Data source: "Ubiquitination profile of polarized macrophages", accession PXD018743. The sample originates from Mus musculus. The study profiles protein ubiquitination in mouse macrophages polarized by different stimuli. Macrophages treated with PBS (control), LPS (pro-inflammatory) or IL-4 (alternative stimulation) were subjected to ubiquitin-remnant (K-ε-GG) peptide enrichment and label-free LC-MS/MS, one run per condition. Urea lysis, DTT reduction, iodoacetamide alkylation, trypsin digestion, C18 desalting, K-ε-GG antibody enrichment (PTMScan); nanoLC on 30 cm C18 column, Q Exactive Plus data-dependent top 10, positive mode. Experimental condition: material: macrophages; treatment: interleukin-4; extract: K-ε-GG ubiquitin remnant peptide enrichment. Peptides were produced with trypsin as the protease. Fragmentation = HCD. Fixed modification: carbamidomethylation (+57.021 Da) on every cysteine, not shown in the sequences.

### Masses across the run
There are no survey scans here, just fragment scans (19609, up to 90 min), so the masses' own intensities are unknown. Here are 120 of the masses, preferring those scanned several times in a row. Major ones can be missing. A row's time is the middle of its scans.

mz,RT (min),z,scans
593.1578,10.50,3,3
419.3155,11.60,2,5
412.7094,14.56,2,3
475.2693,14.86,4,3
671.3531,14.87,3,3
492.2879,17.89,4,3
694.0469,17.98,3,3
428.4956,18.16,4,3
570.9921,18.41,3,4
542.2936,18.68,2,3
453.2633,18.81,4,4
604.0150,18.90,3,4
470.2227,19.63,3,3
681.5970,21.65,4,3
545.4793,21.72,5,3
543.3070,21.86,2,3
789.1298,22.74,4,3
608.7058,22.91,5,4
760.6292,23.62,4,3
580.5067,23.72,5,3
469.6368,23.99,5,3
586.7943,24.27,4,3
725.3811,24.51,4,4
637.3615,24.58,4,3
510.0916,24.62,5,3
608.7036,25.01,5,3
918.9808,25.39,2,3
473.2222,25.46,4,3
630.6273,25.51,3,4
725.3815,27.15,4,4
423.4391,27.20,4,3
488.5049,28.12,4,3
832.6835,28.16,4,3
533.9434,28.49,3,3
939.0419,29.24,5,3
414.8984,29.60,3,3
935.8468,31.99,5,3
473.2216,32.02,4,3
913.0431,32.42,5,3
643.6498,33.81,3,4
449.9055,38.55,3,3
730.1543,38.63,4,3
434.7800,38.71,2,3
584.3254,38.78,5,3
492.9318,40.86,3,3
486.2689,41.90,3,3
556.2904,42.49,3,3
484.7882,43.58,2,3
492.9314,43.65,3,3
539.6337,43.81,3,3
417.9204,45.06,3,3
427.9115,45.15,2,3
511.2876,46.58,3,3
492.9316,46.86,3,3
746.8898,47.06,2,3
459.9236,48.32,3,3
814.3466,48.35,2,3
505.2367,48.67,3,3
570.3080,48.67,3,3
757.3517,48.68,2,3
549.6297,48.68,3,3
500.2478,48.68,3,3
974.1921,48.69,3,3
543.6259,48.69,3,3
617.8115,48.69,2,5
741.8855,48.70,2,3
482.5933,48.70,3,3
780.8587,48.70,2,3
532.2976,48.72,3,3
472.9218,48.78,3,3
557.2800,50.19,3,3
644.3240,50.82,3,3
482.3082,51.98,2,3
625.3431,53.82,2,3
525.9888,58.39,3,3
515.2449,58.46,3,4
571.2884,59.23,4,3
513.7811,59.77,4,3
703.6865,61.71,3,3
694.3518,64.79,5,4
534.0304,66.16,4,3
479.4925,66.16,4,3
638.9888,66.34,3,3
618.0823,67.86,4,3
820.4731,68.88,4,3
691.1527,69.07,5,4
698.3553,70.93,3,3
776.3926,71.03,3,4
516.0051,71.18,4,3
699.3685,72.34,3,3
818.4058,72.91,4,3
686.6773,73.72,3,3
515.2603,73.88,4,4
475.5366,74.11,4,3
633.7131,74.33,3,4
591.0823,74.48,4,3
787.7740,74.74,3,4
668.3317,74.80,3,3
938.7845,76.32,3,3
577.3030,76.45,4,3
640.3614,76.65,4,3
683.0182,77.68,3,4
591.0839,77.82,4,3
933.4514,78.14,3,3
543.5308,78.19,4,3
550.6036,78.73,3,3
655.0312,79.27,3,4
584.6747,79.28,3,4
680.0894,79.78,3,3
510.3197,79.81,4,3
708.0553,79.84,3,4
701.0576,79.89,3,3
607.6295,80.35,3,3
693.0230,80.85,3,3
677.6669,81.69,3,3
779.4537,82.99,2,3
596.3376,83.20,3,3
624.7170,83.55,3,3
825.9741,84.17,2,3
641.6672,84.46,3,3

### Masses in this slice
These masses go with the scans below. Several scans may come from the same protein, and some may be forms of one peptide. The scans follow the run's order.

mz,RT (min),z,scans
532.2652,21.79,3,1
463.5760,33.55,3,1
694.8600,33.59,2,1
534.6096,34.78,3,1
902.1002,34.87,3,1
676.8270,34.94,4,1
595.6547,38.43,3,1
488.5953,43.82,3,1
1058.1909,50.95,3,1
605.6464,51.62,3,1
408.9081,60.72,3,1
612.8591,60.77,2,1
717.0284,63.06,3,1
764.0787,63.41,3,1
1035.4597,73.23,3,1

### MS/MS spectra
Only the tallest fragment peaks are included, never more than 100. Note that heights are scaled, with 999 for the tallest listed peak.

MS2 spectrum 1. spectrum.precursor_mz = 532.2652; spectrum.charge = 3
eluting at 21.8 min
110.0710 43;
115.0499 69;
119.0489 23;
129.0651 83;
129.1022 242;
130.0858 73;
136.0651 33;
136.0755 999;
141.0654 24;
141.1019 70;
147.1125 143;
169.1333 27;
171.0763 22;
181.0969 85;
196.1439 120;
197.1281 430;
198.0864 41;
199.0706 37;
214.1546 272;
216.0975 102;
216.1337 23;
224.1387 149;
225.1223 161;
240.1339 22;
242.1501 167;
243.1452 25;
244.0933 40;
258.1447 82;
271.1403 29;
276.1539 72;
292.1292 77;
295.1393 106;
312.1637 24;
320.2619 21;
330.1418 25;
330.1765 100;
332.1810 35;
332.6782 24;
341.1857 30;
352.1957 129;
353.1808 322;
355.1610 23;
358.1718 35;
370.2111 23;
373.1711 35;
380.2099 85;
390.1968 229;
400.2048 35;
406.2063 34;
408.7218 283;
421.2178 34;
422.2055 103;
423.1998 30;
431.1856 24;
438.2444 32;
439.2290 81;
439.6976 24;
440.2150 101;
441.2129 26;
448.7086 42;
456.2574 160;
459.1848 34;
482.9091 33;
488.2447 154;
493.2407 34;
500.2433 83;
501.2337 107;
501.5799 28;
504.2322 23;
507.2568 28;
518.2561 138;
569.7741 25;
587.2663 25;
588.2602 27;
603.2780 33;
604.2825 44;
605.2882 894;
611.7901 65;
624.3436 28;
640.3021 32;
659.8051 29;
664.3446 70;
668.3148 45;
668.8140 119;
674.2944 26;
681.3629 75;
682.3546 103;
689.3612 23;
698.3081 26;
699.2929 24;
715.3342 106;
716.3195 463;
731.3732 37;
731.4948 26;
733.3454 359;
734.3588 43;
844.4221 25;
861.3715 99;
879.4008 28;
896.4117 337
Possible identities:
1. QLQSK(gg)YQSQNEK (prob. 0.99)
From: Torsin-1A-interacting protein 1 (Tor1aip1, Q921T2)
Explained peaks: 147.1125 = y(1); 276.1539 = y(2); 390.1968 = y(3); 518.2561 = y(4); 605.2882 = y(5); 733.3454 = y(6); 896.4117 = y(7); 448.7086 = y(7)²⁺; 569.7741 = y(8)²⁺; 242.1501 = b(2); 370.2111 = b(3); 129.1022 = y(1)-H2O; 130.0858 = y(1)-NH3; 258.1447 = y(2)-H2O; 373.1711 = y(3)-NH3; 500.2433 = y(4)-H2O; 501.2337 = y(4)-NH3; 588.2602 = y(5)-NH3; 715.3342 = y(6)-H2O; 716.3195 = y(6)-NH3; 358.1718 = y(6)-H2O²⁺; 439.6976 = y(7)-H2O²⁺; 604.2825 = y(9)-H2O²⁺; 668.3148 = y(10)-H2O²⁺; 668.8140 = y(10)-NH3²⁺; 224.1387 = b(2)-H2O; 225.1223 = b(2)-NH3; 352.1957 = b(3)-H2O; 353.1808 = b(3)-NH3; 439.2290 = b(4)-H2O; 440.2150 = b(4)-NH3; 681.3629 = b(5)-H2O; 682.3546 = b(5)-NH3; 341.1857 = b(5)-H2O²⁺; 844.4221 = b(6)-H2O; 214.1546 = a(2); 198.0864 = QS-H2O internal; 216.0975 = QS internal; 244.0933 = NE internal; 292.1292 = YQ internal; 312.1637 = SK(gg)-H2O internal; 330.1418 = SQN internal; 330.1765 = SK(gg) internal; 406.2063 = K(gg)Y internal; 459.1848 = SQNE internal; 493.2407 = SK(gg)Y internal; 136.0755 = imm. Y

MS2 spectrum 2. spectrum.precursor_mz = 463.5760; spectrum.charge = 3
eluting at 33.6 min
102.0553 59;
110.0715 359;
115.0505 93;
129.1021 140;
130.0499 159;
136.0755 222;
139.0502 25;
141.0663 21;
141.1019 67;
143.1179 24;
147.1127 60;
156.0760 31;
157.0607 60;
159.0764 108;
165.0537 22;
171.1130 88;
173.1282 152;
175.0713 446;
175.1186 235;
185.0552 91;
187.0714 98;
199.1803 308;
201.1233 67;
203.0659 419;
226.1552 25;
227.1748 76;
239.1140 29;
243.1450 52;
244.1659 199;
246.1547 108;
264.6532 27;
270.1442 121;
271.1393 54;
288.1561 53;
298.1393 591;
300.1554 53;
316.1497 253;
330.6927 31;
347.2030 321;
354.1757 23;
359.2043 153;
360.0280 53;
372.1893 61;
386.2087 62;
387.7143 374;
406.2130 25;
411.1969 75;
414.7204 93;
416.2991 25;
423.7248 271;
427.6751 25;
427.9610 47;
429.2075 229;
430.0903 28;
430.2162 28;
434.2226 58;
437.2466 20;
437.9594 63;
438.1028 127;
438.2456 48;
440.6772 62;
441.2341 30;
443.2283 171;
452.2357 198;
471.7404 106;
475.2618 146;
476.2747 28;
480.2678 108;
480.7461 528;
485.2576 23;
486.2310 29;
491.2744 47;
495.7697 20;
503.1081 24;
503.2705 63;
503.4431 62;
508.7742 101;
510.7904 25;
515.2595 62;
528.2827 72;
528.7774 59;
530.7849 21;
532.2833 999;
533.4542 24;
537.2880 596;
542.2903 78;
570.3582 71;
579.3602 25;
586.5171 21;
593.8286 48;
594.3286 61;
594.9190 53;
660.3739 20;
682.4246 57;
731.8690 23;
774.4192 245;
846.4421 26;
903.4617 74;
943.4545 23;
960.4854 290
Possible identities:
1. DSLLGEK(gg)GQTAR (prob. 0.99)
From: DNA replication licensing factor MCM7 (Mcm7, Q61881)
Explained peaks: 175.1186 = y(1); 246.1547 = y(2); 347.2030 = y(3); 475.2618 = y(4); 532.2833 = y(5); 774.4192 = y(6); 387.7143 = y(6)²⁺; 903.4617 = y(7); 452.2357 = y(7)²⁺; 960.4854 = y(8); 480.7461 = y(8)²⁺; 537.2880 = y(9)²⁺; 593.8286 = y(10)²⁺; 203.0659 = b(2); 316.1497 = b(3); 515.2595 = y(5)-NH3; 443.2283 = y(7)-H2O²⁺; 943.4545 = y(8)-NH3; 471.7404 = y(8)-H2O²⁺; 528.2827 = y(9)-H2O²⁺; 528.7774 = y(9)-NH3²⁺; 185.0552 = b(2)-H2O; 298.1393 = b(3)-H2O; 175.0713 = a(2); 288.1561 = a(3); 143.1179 = LG-CO internal; 159.0764 = GE-CO internal; 171.1130 = LG internal; 173.1282 = SL-CO internal; 187.0714 = GE internal; 199.1803 = LL-CO internal; 201.1233 = SL internal; 227.1748 = LL internal; 300.1554 = LGE internal; 354.1757 = EK(gg)-H2O internal; 372.1893 = EK(gg) internal; 411.1969 = GEK(gg)-H2O internal; 429.2075 = GEK(gg) internal; 486.2310 = GEK(gg)G internal; 542.2903 = LGEK(gg) internal; 102.0553 = imm. E; 594.3286 = y(10)²⁺ isotope

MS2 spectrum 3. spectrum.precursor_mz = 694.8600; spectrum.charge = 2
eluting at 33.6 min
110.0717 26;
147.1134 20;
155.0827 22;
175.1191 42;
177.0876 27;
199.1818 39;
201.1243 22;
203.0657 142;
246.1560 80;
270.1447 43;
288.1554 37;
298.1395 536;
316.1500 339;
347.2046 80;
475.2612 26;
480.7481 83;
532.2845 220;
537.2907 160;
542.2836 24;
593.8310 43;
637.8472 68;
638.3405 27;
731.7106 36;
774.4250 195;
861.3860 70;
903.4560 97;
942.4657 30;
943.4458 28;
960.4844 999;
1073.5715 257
Same neutral mass as scan 2, in a different charge state and at about the same time. Recurring here: that scan's y(4), y(5), y(6), y(7), y(8), y(8)²⁺, y(9)²⁺ and y(10)²⁺.
Possible identities:
1. DSLLGEK(gg)GQTAR (prob. 0.99)
From: DNA replication licensing factor MCM7 (Mcm7, Q61881)
Explained peaks: 175.1191 = y(1); 246.1560 = y(2); 347.2046 = y(3); 475.2612 = y(4); 532.2845 = y(5); 774.4250 = y(6); 903.4560 = y(7); 960.4844 = y(8); 480.7481 = y(8)²⁺; 1073.5715 = y(9); 537.2907 = y(9)²⁺; 593.8310 = y(10)²⁺; 203.0657 = b(2); 316.1500 = b(3); 942.4657 = y(8)-H2O; 298.1395 = b(3)-H2O; 288.1554 = a(3); 201.1243 = SL internal

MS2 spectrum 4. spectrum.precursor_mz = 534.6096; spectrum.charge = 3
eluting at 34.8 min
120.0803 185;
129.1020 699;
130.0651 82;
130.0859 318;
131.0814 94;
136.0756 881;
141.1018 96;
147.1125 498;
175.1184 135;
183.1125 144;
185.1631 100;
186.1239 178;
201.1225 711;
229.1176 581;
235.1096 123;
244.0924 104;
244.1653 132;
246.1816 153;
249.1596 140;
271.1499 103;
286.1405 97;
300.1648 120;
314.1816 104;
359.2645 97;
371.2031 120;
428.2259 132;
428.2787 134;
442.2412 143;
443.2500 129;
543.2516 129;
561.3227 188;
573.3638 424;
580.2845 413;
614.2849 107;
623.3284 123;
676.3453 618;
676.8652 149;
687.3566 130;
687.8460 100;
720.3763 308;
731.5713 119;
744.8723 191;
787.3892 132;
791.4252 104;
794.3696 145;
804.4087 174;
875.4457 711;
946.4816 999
Possible identities:
1. IDGAGK(gg)AAQDSDLVK (prob. 0.99)
From: Torsin-1A-interacting protein 1 (Tor1aip1, Q921T2)
Explained peaks: 147.1125 = y(1); 246.1816 = y(2); 359.2645 = y(3); 561.3227 = y(5); 676.3453 = y(6); 804.4087 = y(7); 875.4457 = y(8); 946.4816 = y(9); 623.3284 = y(11)²⁺; 687.3566 = y(13)²⁺; 744.8723 = y(14)²⁺; 229.1176 = b(2); 286.1405 = b(3); 129.1020 = y(1)-H2O; 130.0859 = y(1)-NH3; 787.3892 = y(7)-NH3; 201.1225 = a(2); 244.0924 = QD internal; 300.1648 = GK(gg) internal; 314.1816 = K(gg)A internal; 371.2031 = AGK(gg) internal; 428.2259 = GAGK(gg) internal; 442.2412 = AGK(gg)A internal

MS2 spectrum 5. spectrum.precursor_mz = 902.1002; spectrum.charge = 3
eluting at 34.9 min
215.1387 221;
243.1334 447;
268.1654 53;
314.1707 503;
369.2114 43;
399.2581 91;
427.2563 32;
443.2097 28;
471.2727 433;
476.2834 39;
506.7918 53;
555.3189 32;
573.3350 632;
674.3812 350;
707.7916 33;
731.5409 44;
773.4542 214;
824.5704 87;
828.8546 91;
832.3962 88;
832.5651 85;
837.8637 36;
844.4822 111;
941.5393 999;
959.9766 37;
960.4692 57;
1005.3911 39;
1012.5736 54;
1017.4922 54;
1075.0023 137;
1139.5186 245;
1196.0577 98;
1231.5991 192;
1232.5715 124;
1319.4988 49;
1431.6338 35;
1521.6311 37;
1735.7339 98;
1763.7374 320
Possible identities:
1. LEAIEDDSGRETDSSSAPAVTPSK(gg)K (prob. 0.99)
From: Ubiquitin carboxyl-terminal hydrolase 14 (Usp14, Q9JMA1)
Explained peaks: 476.2834 = y(3); 573.3350 = y(4); 674.3812 = y(5); 773.4542 = y(6); 844.4822 = y(7); 941.5393 = y(8); 471.2727 = y(8)²⁺; 1012.5736 = y(9); 506.7918 = y(9)²⁺; 959.9766 = y(18)²⁺; 1017.4922 = y(19)²⁺; 1075.0023 = y(20)²⁺; 1139.5186 = y(21)²⁺; 1196.0577 = y(22)²⁺; 1231.5991 = y(23)²⁺; 243.1334 = b(2); 314.1707 = b(3); 427.2563 = b(4); 1431.6338 = b(13); 1763.7374 = b(17); 555.3189 = y(4)-H2O; 707.7916 = b(13)-NH3²⁺; 837.8637 = b(16)-H2O²⁺; 215.1387 = a(2); 399.2581 = a(4); 268.1654 = PAV internal; 369.2114 = PAVT internal; 443.2097 = EAIE internal

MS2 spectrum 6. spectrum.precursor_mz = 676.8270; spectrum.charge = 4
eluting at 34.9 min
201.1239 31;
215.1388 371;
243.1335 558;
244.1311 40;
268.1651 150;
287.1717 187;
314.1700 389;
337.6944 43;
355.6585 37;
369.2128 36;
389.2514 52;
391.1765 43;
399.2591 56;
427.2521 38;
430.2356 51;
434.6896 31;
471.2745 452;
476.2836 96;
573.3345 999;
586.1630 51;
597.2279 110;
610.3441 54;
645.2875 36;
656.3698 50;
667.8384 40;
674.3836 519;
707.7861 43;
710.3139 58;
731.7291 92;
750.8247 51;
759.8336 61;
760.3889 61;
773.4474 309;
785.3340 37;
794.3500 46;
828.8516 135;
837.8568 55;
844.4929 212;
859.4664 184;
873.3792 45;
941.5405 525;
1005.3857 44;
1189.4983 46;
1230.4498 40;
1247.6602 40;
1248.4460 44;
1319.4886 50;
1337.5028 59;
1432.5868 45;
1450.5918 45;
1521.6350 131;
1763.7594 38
Same neutral mass as scan 5, at another charge and at about the same time. Recurring here: that scan's b(17), y(3), y(4), y(5), y(6), y(7), y(8) and y(8)²⁺.
Possible identities:
1. LEAIEDDSGRETDSSSAPAVTPSK(gg)K (prob. 0.98)
From: Ubiquitin carboxyl-terminal hydrolase 14 (Usp14, Q9JMA1)
Explained peaks: 389.2514 = y(2); 476.2836 = y(3); 573.3345 = y(4); 287.1717 = y(4)²⁺; 674.3836 = y(5); 337.6944 = y(5)²⁺; 773.4474 = y(6); 844.4929 = y(7); 941.5405 = y(8); 471.2745 = y(8)²⁺; 243.1335 = b(2); 314.1700 = b(3); 427.2521 = b(4); 873.3792 = b(8); 759.8336 = b(14)²⁺; 1763.7594 = b(17); 656.3698 = y(5)-H2O; 750.8247 = b(14)-H2O²⁺; 794.3500 = b(15)-H2O²⁺; 837.8568 = b(16)-H2O²⁺; 215.1388 = a(2); 399.2591 = a(4); 201.1239 = VT internal; 268.1651 = PAV internal; 369.2128 = PAVT internal

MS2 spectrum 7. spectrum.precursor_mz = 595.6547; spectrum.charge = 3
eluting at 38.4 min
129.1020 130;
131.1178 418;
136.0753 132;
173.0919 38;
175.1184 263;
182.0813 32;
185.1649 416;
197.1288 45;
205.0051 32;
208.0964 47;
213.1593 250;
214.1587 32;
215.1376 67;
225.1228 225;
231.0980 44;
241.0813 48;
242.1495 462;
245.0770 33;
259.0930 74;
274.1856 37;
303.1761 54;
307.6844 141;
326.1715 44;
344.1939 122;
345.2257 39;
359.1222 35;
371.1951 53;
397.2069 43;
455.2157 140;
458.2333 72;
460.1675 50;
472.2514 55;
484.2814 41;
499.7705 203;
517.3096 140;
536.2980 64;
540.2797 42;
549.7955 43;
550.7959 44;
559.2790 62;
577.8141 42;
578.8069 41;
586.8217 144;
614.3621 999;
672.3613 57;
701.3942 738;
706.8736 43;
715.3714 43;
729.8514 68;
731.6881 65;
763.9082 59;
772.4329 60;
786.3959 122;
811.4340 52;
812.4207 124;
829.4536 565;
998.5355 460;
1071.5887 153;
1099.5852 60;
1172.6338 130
Possible identities:
1. LQEEITK(gg)QSPTLQR (prob. 0.99)
From: Ubiquitin carboxyl-terminal hydrolase 14 (Usp14, Q9JMA1)
Explained peaks: 175.1184 = y(1); 303.1761 = y(2); 517.3096 = y(4); 614.3621 = y(5); 307.6844 = y(5)²⁺; 701.3942 = y(6); 829.4536 = y(7); 1071.5887 = y(8); 536.2980 = y(8)²⁺; 1172.6338 = y(9); 586.8217 = y(9)²⁺; 242.1495 = b(2); 371.1951 = b(3); 811.4340 = y(7)-H2O; 812.4207 = y(7)-NH3; 577.8141 = y(9)-H2O²⁺; 225.1228 = b(2)-NH3; 197.1288 = IT-H2O internal; 215.1376 = IT internal; 231.0980 = EE-CO internal; 241.0813 = EE-H2O internal; 259.0930 = EE internal; 344.1939 = TK(gg) internal; 458.2333 = K(gg)QS internal; 472.2514 = TK(gg)Q internal; 559.2790 = TK(gg)QS internal

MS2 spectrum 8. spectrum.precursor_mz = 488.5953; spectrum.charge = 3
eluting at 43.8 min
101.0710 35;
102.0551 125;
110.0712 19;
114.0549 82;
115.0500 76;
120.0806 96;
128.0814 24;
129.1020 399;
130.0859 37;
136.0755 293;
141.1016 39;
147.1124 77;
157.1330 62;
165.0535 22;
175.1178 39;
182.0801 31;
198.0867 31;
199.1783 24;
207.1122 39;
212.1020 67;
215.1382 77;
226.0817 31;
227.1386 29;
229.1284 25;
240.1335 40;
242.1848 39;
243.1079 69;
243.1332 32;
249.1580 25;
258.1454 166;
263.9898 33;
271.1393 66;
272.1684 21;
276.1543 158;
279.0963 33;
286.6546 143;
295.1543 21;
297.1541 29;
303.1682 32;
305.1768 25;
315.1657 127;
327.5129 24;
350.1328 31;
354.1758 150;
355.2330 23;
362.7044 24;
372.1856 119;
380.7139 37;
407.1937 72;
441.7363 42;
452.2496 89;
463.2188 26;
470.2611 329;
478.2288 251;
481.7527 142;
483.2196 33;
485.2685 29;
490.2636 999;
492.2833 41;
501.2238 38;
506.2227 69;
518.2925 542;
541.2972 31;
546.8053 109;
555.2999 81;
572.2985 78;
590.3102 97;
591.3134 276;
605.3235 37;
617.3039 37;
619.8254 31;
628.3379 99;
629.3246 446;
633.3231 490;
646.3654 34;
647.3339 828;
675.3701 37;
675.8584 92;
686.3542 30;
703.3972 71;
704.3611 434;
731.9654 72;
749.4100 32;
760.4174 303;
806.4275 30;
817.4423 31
Possible identities:
1. (ac)-ALKDYAIEK(gg)EK (prob. 0.99)
From: DNA replication licensing factor MCM7 (Mcm7, Q61881)
Explained peaks: 147.1124 = y(1); 276.1543 = y(2); 518.2925 = y(3); 647.3339 = y(4); 760.4174 = y(5); 380.7139 = y(5)²⁺; 675.8584 = y(10)²⁺; 114.0549 = b(1); 227.1386 = b(2); 355.2330 = b(3); 470.2611 = b(4); 633.3231 = b(5); 704.3611 = b(6); 817.4423 = b(7); 129.1020 = y(1)-H2O; 130.0859 = y(1)-NH3; 258.1454 = y(2)-H2O; 629.3246 = y(4)-H2O; 315.1657 = y(4)-H2O²⁺; 452.2496 = b(4)-H2O; 686.3542 = b(6)-H2O; 605.3235 = a(5); 215.1382 = IE-CO internal; 242.1848 = LK internal; 243.1332 = IE internal; 279.0963 = DY internal; 350.1328 = DYA internal; 354.1758 = EK(gg)-H2O internal; 372.1856 = EK(gg) internal; 407.1937 = KDY internal; 463.2188 = DYAI internal; 478.2288 = KDYA internal; 485.2685 = IEK(gg) internal; 102.0551 = imm. E; 136.0755 = imm. Y

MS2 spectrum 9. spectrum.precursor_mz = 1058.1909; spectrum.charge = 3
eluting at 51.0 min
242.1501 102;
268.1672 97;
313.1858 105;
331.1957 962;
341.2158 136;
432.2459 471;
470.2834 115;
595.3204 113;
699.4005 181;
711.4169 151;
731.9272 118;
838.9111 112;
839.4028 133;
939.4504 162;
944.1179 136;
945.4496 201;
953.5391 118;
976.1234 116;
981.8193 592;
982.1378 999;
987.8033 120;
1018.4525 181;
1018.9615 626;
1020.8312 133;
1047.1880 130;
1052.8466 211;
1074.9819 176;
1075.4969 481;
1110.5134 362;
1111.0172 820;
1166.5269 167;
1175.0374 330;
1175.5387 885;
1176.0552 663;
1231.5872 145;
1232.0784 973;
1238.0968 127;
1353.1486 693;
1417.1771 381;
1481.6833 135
Possible identities:
1. VLQQK(gg)LEAIEDDSGRETDSSSAPAVTPSK (prob. 0.90)
From: Ubiquitin carboxyl-terminal hydrolase 14 (Usp14, Q9JMA1)
Explained peaks: 331.1957 = y(3); 432.2459 = y(4); 699.4005 = y(7); 838.9111 = y(17)²⁺; 1018.4525 = y(20)²⁺; 1074.9819 = y(21)²⁺; 1110.5134 = y(22)²⁺; 1175.0374 = y(23)²⁺; 1231.5872 = y(24)²⁺; 341.2158 = b(3); 711.4169 = b(5); 953.5391 = b(7); 313.1858 = y(3)-H2O; 1166.5269 = y(23)-NH3²⁺; 268.1672 = PAV internal; 1111.0172 = y(22)²⁺ isotope; 1175.5387 = y(23)²⁺ isotope

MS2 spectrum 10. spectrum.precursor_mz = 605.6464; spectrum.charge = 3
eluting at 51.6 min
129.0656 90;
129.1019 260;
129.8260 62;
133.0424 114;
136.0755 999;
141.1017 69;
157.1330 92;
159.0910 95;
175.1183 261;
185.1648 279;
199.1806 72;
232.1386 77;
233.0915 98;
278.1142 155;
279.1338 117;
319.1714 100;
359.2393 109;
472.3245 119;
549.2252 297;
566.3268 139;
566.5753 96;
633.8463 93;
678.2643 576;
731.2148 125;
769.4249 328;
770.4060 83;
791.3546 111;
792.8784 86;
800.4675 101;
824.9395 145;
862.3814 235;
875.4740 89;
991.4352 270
Possible identities:
1. VLQQK(gg)LEAIEDDSGR (prob. 0.99)
From: Ubiquitin carboxyl-terminal hydrolase 14 (Usp14, Q9JMA1)
Explained peaks: 175.1183 = y(1); 232.1386 = y(2); 319.1714 = y(3); 549.2252 = y(5); 678.2643 = y(6); 791.3546 = y(7); 862.3814 = y(8); 991.4352 = y(9); 633.8463 = b(10)²⁺; 792.8784 = y(13)-H2O²⁺; 185.1648 = a(2)

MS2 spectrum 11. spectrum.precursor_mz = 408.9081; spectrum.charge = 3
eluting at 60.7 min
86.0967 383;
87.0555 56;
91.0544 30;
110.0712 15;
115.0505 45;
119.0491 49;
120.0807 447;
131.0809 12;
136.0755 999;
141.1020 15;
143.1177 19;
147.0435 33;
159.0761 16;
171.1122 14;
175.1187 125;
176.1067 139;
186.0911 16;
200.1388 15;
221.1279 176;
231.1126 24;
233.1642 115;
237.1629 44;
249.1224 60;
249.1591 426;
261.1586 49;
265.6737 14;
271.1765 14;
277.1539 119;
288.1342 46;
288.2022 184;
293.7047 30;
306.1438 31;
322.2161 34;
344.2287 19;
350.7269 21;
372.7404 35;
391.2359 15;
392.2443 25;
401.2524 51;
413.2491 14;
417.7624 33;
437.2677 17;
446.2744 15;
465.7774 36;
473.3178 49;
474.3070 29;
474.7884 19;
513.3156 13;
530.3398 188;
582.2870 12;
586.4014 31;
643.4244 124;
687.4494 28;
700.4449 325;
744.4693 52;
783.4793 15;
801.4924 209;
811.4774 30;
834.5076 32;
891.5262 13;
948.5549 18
Possible identities:
1. YLFTGLK(gg)LR (prob. 0.99)
From: Ubiquitin carboxyl-terminal hydrolase 14 (Usp14, Q9JMA1)
Explained peaks: 175.1187 = y(1); 288.2022 = y(2); 530.3398 = y(3); 265.6737 = y(3)²⁺; 643.4244 = y(4); 322.2161 = y(4)²⁺; 700.4449 = y(5); 350.7269 = y(5)²⁺; 801.4924 = y(6); 401.2524 = y(6)²⁺; 948.5549 = y(7); 474.7884 = y(7)²⁺; 277.1539 = b(2); 582.2870 = b(5); 271.1765 = y(2)-NH3; 513.3156 = y(3)-NH3; 783.4793 = y(6)-H2O; 392.2443 = y(6)-H2O²⁺; 465.7774 = y(7)-H2O²⁺; 249.1591 = a(2); 131.0809 = TG-CO internal; 143.1177 = GL-CO internal; 159.0761 = TG internal; 171.1122 = GL internal; 221.1279 = FT-CO internal; 231.1126 = FT-H2O internal; 233.1642 = LF-CO internal; 249.1224 = FT internal; 261.1586 = LF internal; 288.1342 = FTG-H2O internal; 306.1438 = FTG internal; 413.2491 = GLK(gg) internal; 86.0967 = imm. L/I; 120.0807 = imm. F; 136.0755 = imm. Y

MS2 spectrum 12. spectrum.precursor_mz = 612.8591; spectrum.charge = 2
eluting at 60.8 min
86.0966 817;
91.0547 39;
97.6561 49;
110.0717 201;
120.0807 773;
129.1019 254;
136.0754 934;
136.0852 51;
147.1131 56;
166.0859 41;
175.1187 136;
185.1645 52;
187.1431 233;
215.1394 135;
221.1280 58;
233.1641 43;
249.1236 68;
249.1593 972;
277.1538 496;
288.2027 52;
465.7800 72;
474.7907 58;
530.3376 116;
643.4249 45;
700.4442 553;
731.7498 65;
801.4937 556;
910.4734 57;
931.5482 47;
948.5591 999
The same neutral mass as scan 11, at another charge and at about the same time. Recurring here: that scan's y(1), y(2), y(3), y(4), y(5), y(6), y(7) and y(7)²⁺.
Possible identities:
1. YLFTGLK(gg)LR (prob. 0.99)
From: Ubiquitin carboxyl-terminal hydrolase 14 (Usp14, Q9JMA1)
Explained peaks: 175.1187 = y(1); 288.2027 = y(2); 530.3376 = y(3); 643.4249 = y(4); 700.4442 = y(5); 801.4937 = y(6); 948.5591 = y(7); 474.7907 = y(7)²⁺; 277.1538 = b(2); 465.7800 = y(7)-H2O²⁺; 249.1593 = a(2); 221.1280 = FT-CO internal; 249.1236 = FT internal; 86.0966 = imm. L/I; 120.0807 = imm. F; 136.0754 = imm. Y

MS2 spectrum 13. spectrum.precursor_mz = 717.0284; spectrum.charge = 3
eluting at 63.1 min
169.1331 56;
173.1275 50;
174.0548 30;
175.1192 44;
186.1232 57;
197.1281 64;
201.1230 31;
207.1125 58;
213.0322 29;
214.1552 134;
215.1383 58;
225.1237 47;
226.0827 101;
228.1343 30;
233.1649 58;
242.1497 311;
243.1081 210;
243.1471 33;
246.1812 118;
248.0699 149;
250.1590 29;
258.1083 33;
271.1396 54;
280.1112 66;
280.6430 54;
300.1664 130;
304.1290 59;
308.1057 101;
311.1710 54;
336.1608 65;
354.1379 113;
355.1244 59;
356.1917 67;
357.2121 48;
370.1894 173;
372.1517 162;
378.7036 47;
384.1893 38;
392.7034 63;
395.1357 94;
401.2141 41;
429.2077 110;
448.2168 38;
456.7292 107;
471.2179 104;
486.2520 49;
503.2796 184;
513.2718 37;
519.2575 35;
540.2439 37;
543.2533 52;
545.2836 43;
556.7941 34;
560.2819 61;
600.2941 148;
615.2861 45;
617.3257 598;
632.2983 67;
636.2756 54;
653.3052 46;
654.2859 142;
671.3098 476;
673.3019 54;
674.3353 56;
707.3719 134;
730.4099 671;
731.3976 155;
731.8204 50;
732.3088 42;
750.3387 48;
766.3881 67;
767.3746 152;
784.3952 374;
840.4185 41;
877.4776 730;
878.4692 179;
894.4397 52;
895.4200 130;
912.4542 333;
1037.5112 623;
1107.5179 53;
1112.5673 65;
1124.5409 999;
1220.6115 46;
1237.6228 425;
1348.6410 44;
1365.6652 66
Possible identities:
1. GK(gg)ENQLQLSCFINQEVK (prob. 0.99)
From: Ubiquitin carboxyl-terminal hydrolase 14 (Usp14, Q9JMA1)
Explained peaks: 246.1812 = y(2); 503.2796 = y(4); 617.3257 = y(5); 730.4099 = y(6); 877.4776 = y(7); 1037.5112 = y(8); 519.2575 = y(8)²⁺; 1124.5409 = y(9); 1237.6228 = y(10); 300.1664 = b(2); 429.2077 = b(3); 543.2533 = b(4); 671.3098 = b(5); 336.1608 = b(5)²⁺; 784.3952 = b(6); 392.7034 = b(6)²⁺; 912.4542 = b(7); 456.7292 = b(7)²⁺; 513.2718 = b(8)²⁺; 1112.5673 = b(9); 556.7941 = b(9)²⁺; 357.2121 = y(3)-H2O; 486.2520 = y(4)-NH3; 600.2941 = y(5)-NH3; 1107.5179 = y(9)-NH3; 674.3353 = y(11)-H2O²⁺; 653.3052 = b(5)-H2O; 654.2859 = b(5)-NH3; 766.3881 = b(6)-H2O; 767.3746 = b(6)-NH3; 384.1893 = b(6)-NH3²⁺; 894.4397 = b(7)-H2O; 895.4200 = b(7)-NH3; 448.2168 = b(7)-NH3²⁺; 401.2141 = a(3); 173.1275 = LS-CO internal; 201.1230 = LS internal; 214.1552 = QL-CO internal; 228.1343 = IN internal; 242.1497 = QL internal; 243.1081 = NQ internal; 248.0699 = SC internal; 258.1083 = QE internal; 280.1112 = CF-CO internal; 308.1057 = CF internal; 354.1379 = ENQ-H2O internal; 356.1917 = NQL internal; 372.1517 = ENQ internal; 395.1357 = SCF internal; 471.2179 = NQEV internal

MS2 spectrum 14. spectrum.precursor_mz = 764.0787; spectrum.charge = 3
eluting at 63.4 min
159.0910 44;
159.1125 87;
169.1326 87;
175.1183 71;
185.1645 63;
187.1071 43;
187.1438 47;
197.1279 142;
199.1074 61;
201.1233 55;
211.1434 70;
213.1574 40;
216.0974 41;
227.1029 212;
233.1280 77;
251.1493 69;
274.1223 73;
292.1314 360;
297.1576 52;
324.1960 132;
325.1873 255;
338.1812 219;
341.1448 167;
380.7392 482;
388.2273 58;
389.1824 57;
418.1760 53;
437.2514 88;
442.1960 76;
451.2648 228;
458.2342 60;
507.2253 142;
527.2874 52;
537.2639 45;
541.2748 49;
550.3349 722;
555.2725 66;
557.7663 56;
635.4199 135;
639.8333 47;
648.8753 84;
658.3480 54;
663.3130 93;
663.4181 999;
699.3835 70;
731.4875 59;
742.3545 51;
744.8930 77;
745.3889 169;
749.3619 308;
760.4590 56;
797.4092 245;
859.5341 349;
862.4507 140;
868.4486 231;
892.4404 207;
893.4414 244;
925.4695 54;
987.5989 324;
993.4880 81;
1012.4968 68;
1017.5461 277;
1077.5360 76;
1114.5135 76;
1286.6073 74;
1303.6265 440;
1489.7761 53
Possible identities:
1. ISHLVLPVQPENTLK(gg)AGSCL (prob. 0.99)
From: Torsin-1A-interacting protein 1 (Tor1aip1, Q921T2)
Explained peaks: 292.1314 = y(2); 507.2253 = y(5); 749.3619 = y(6); 862.4507 = y(7); 1077.5360 = y(9); 1303.6265 = y(11); 201.1233 = b(2); 338.1812 = b(3); 451.2648 = b(4); 550.3349 = b(5); 663.4181 = b(6); 760.4590 = b(7); 380.7392 = b(7)²⁺; 859.5341 = b(8); 987.5989 = b(9); 274.1223 = y(2)-H2O; 418.1760 = y(4)-H2O; 1286.6073 = y(11)-NH3; 635.4199 = a(6); 169.1326 = PV-CO internal; 185.1645 = LV-CO internal; 197.1279 = PV internal; 199.1074 = PE-CO internal; 211.1434 = LP internal; 213.1574 = LV internal; 216.0974 = NT internal; 227.1029 = PE internal; 251.1493 = HL internal; 325.1873 = PVQ internal; 341.1448 = PEN internal; 437.2514 = SHLV internal; 442.1960 = PENT internal; 458.2342 = K(gg)AGS internal; 797.4092 = PENTLK(gg) internal

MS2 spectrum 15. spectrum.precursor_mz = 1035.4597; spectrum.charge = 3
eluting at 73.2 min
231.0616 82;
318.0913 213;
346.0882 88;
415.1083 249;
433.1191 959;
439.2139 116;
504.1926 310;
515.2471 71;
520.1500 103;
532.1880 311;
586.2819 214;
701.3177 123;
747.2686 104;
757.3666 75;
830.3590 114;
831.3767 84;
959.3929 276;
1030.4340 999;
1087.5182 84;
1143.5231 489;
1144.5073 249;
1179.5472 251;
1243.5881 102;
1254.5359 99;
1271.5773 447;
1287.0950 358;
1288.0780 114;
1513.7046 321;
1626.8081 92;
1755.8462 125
Possible identities:
1. SDDDVSGAGELSSEELK(gg)QIAEEDFYEK (prob. 0.99)
From: DNA replication licensing factor MCM7 (Mcm7, Q61881)
Explained peaks: 439.2139 = y(3); 586.2819 = y(4); 701.3177 = y(5); 830.3590 = y(6); 959.3929 = y(7); 1030.4340 = y(8); 1143.5231 = y(9); 1271.5773 = y(10); 1513.7046 = y(11); 757.3666 = y(11)²⁺; 1626.8081 = y(12); 1755.8462 = y(13); 1179.5472 = y(19)²⁺; 1243.5881 = y(21)²⁺; 1287.0950 = y(22)²⁺; 318.0913 = b(3); 433.1191 = b(4); 532.1880 = b(5); 747.2686 = b(8); 1254.5359 = y(10)-NH3; 415.1083 = b(4)-H2O; 504.1926 = a(5); 231.0616 = DD internal; 346.0882 = DDD internal

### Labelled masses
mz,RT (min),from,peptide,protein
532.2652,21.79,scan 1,QLQSK(gg)YQSQNEK,Tor1aip1
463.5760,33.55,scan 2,DSLLGEK(gg)GQTAR,Mcm7
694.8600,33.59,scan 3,DSLLGEK(gg)GQTAR,Mcm7
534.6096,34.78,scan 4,IDGAGK(gg)AAQDSDLVK,Tor1aip1
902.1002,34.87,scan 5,LEAIEDDSGRETDSSSAPAVTPSK(gg)K,Usp14
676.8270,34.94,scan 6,LEAIEDDSGRETDSSSAPAVTPSK(gg)K,Usp14
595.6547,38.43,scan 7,LQEEITK(gg)QSPTLQR,Usp14
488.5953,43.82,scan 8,(ac)-ALKDYAIEK(gg)EK,Mcm7
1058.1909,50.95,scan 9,VLQQK(gg)LEAIEDDSGRETDSSSAPAVTPSK,Usp14
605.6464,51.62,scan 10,VLQQK(gg)LEAIEDDSGR,Usp14
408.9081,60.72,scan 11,YLFTGLK(gg)LR,Usp14
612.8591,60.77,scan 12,YLFTGLK(gg)LR,Usp14
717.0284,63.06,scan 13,GK(gg)ENQLQLSCFINQEVK,Usp14
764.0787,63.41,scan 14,ISHLVLPVQPENTLK(gg)AGSCL,Tor1aip1
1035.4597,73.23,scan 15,SDDDVSGAGELSSEELK(gg)QIAEEDFYEK,Mcm7

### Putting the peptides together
- Scans 1, 4 and 14: 3 peptides of Torsin-1A-interacting protein 1 (Tor1aip1, Q921T2). These scans cover residues 386-397, 456-470 and 576-595 of its 595 residues.
- Scans 2, 3, 8 and 15: 3 peptides of DNA replication licensing factor MCM7 (Mcm7, Q61881). These scans cover residues 2-12, 309-335 and 642-653 of its 719 residues.
- Scans 5, 6, 7, 9, 10, 11, 12 and 13: 6 peptides of Ubiquitin carboxyl-terminal hydrolase 14 (Usp14, Q9JMA1). These scans cover residues 210-239 and 268-307 of its 493 residues.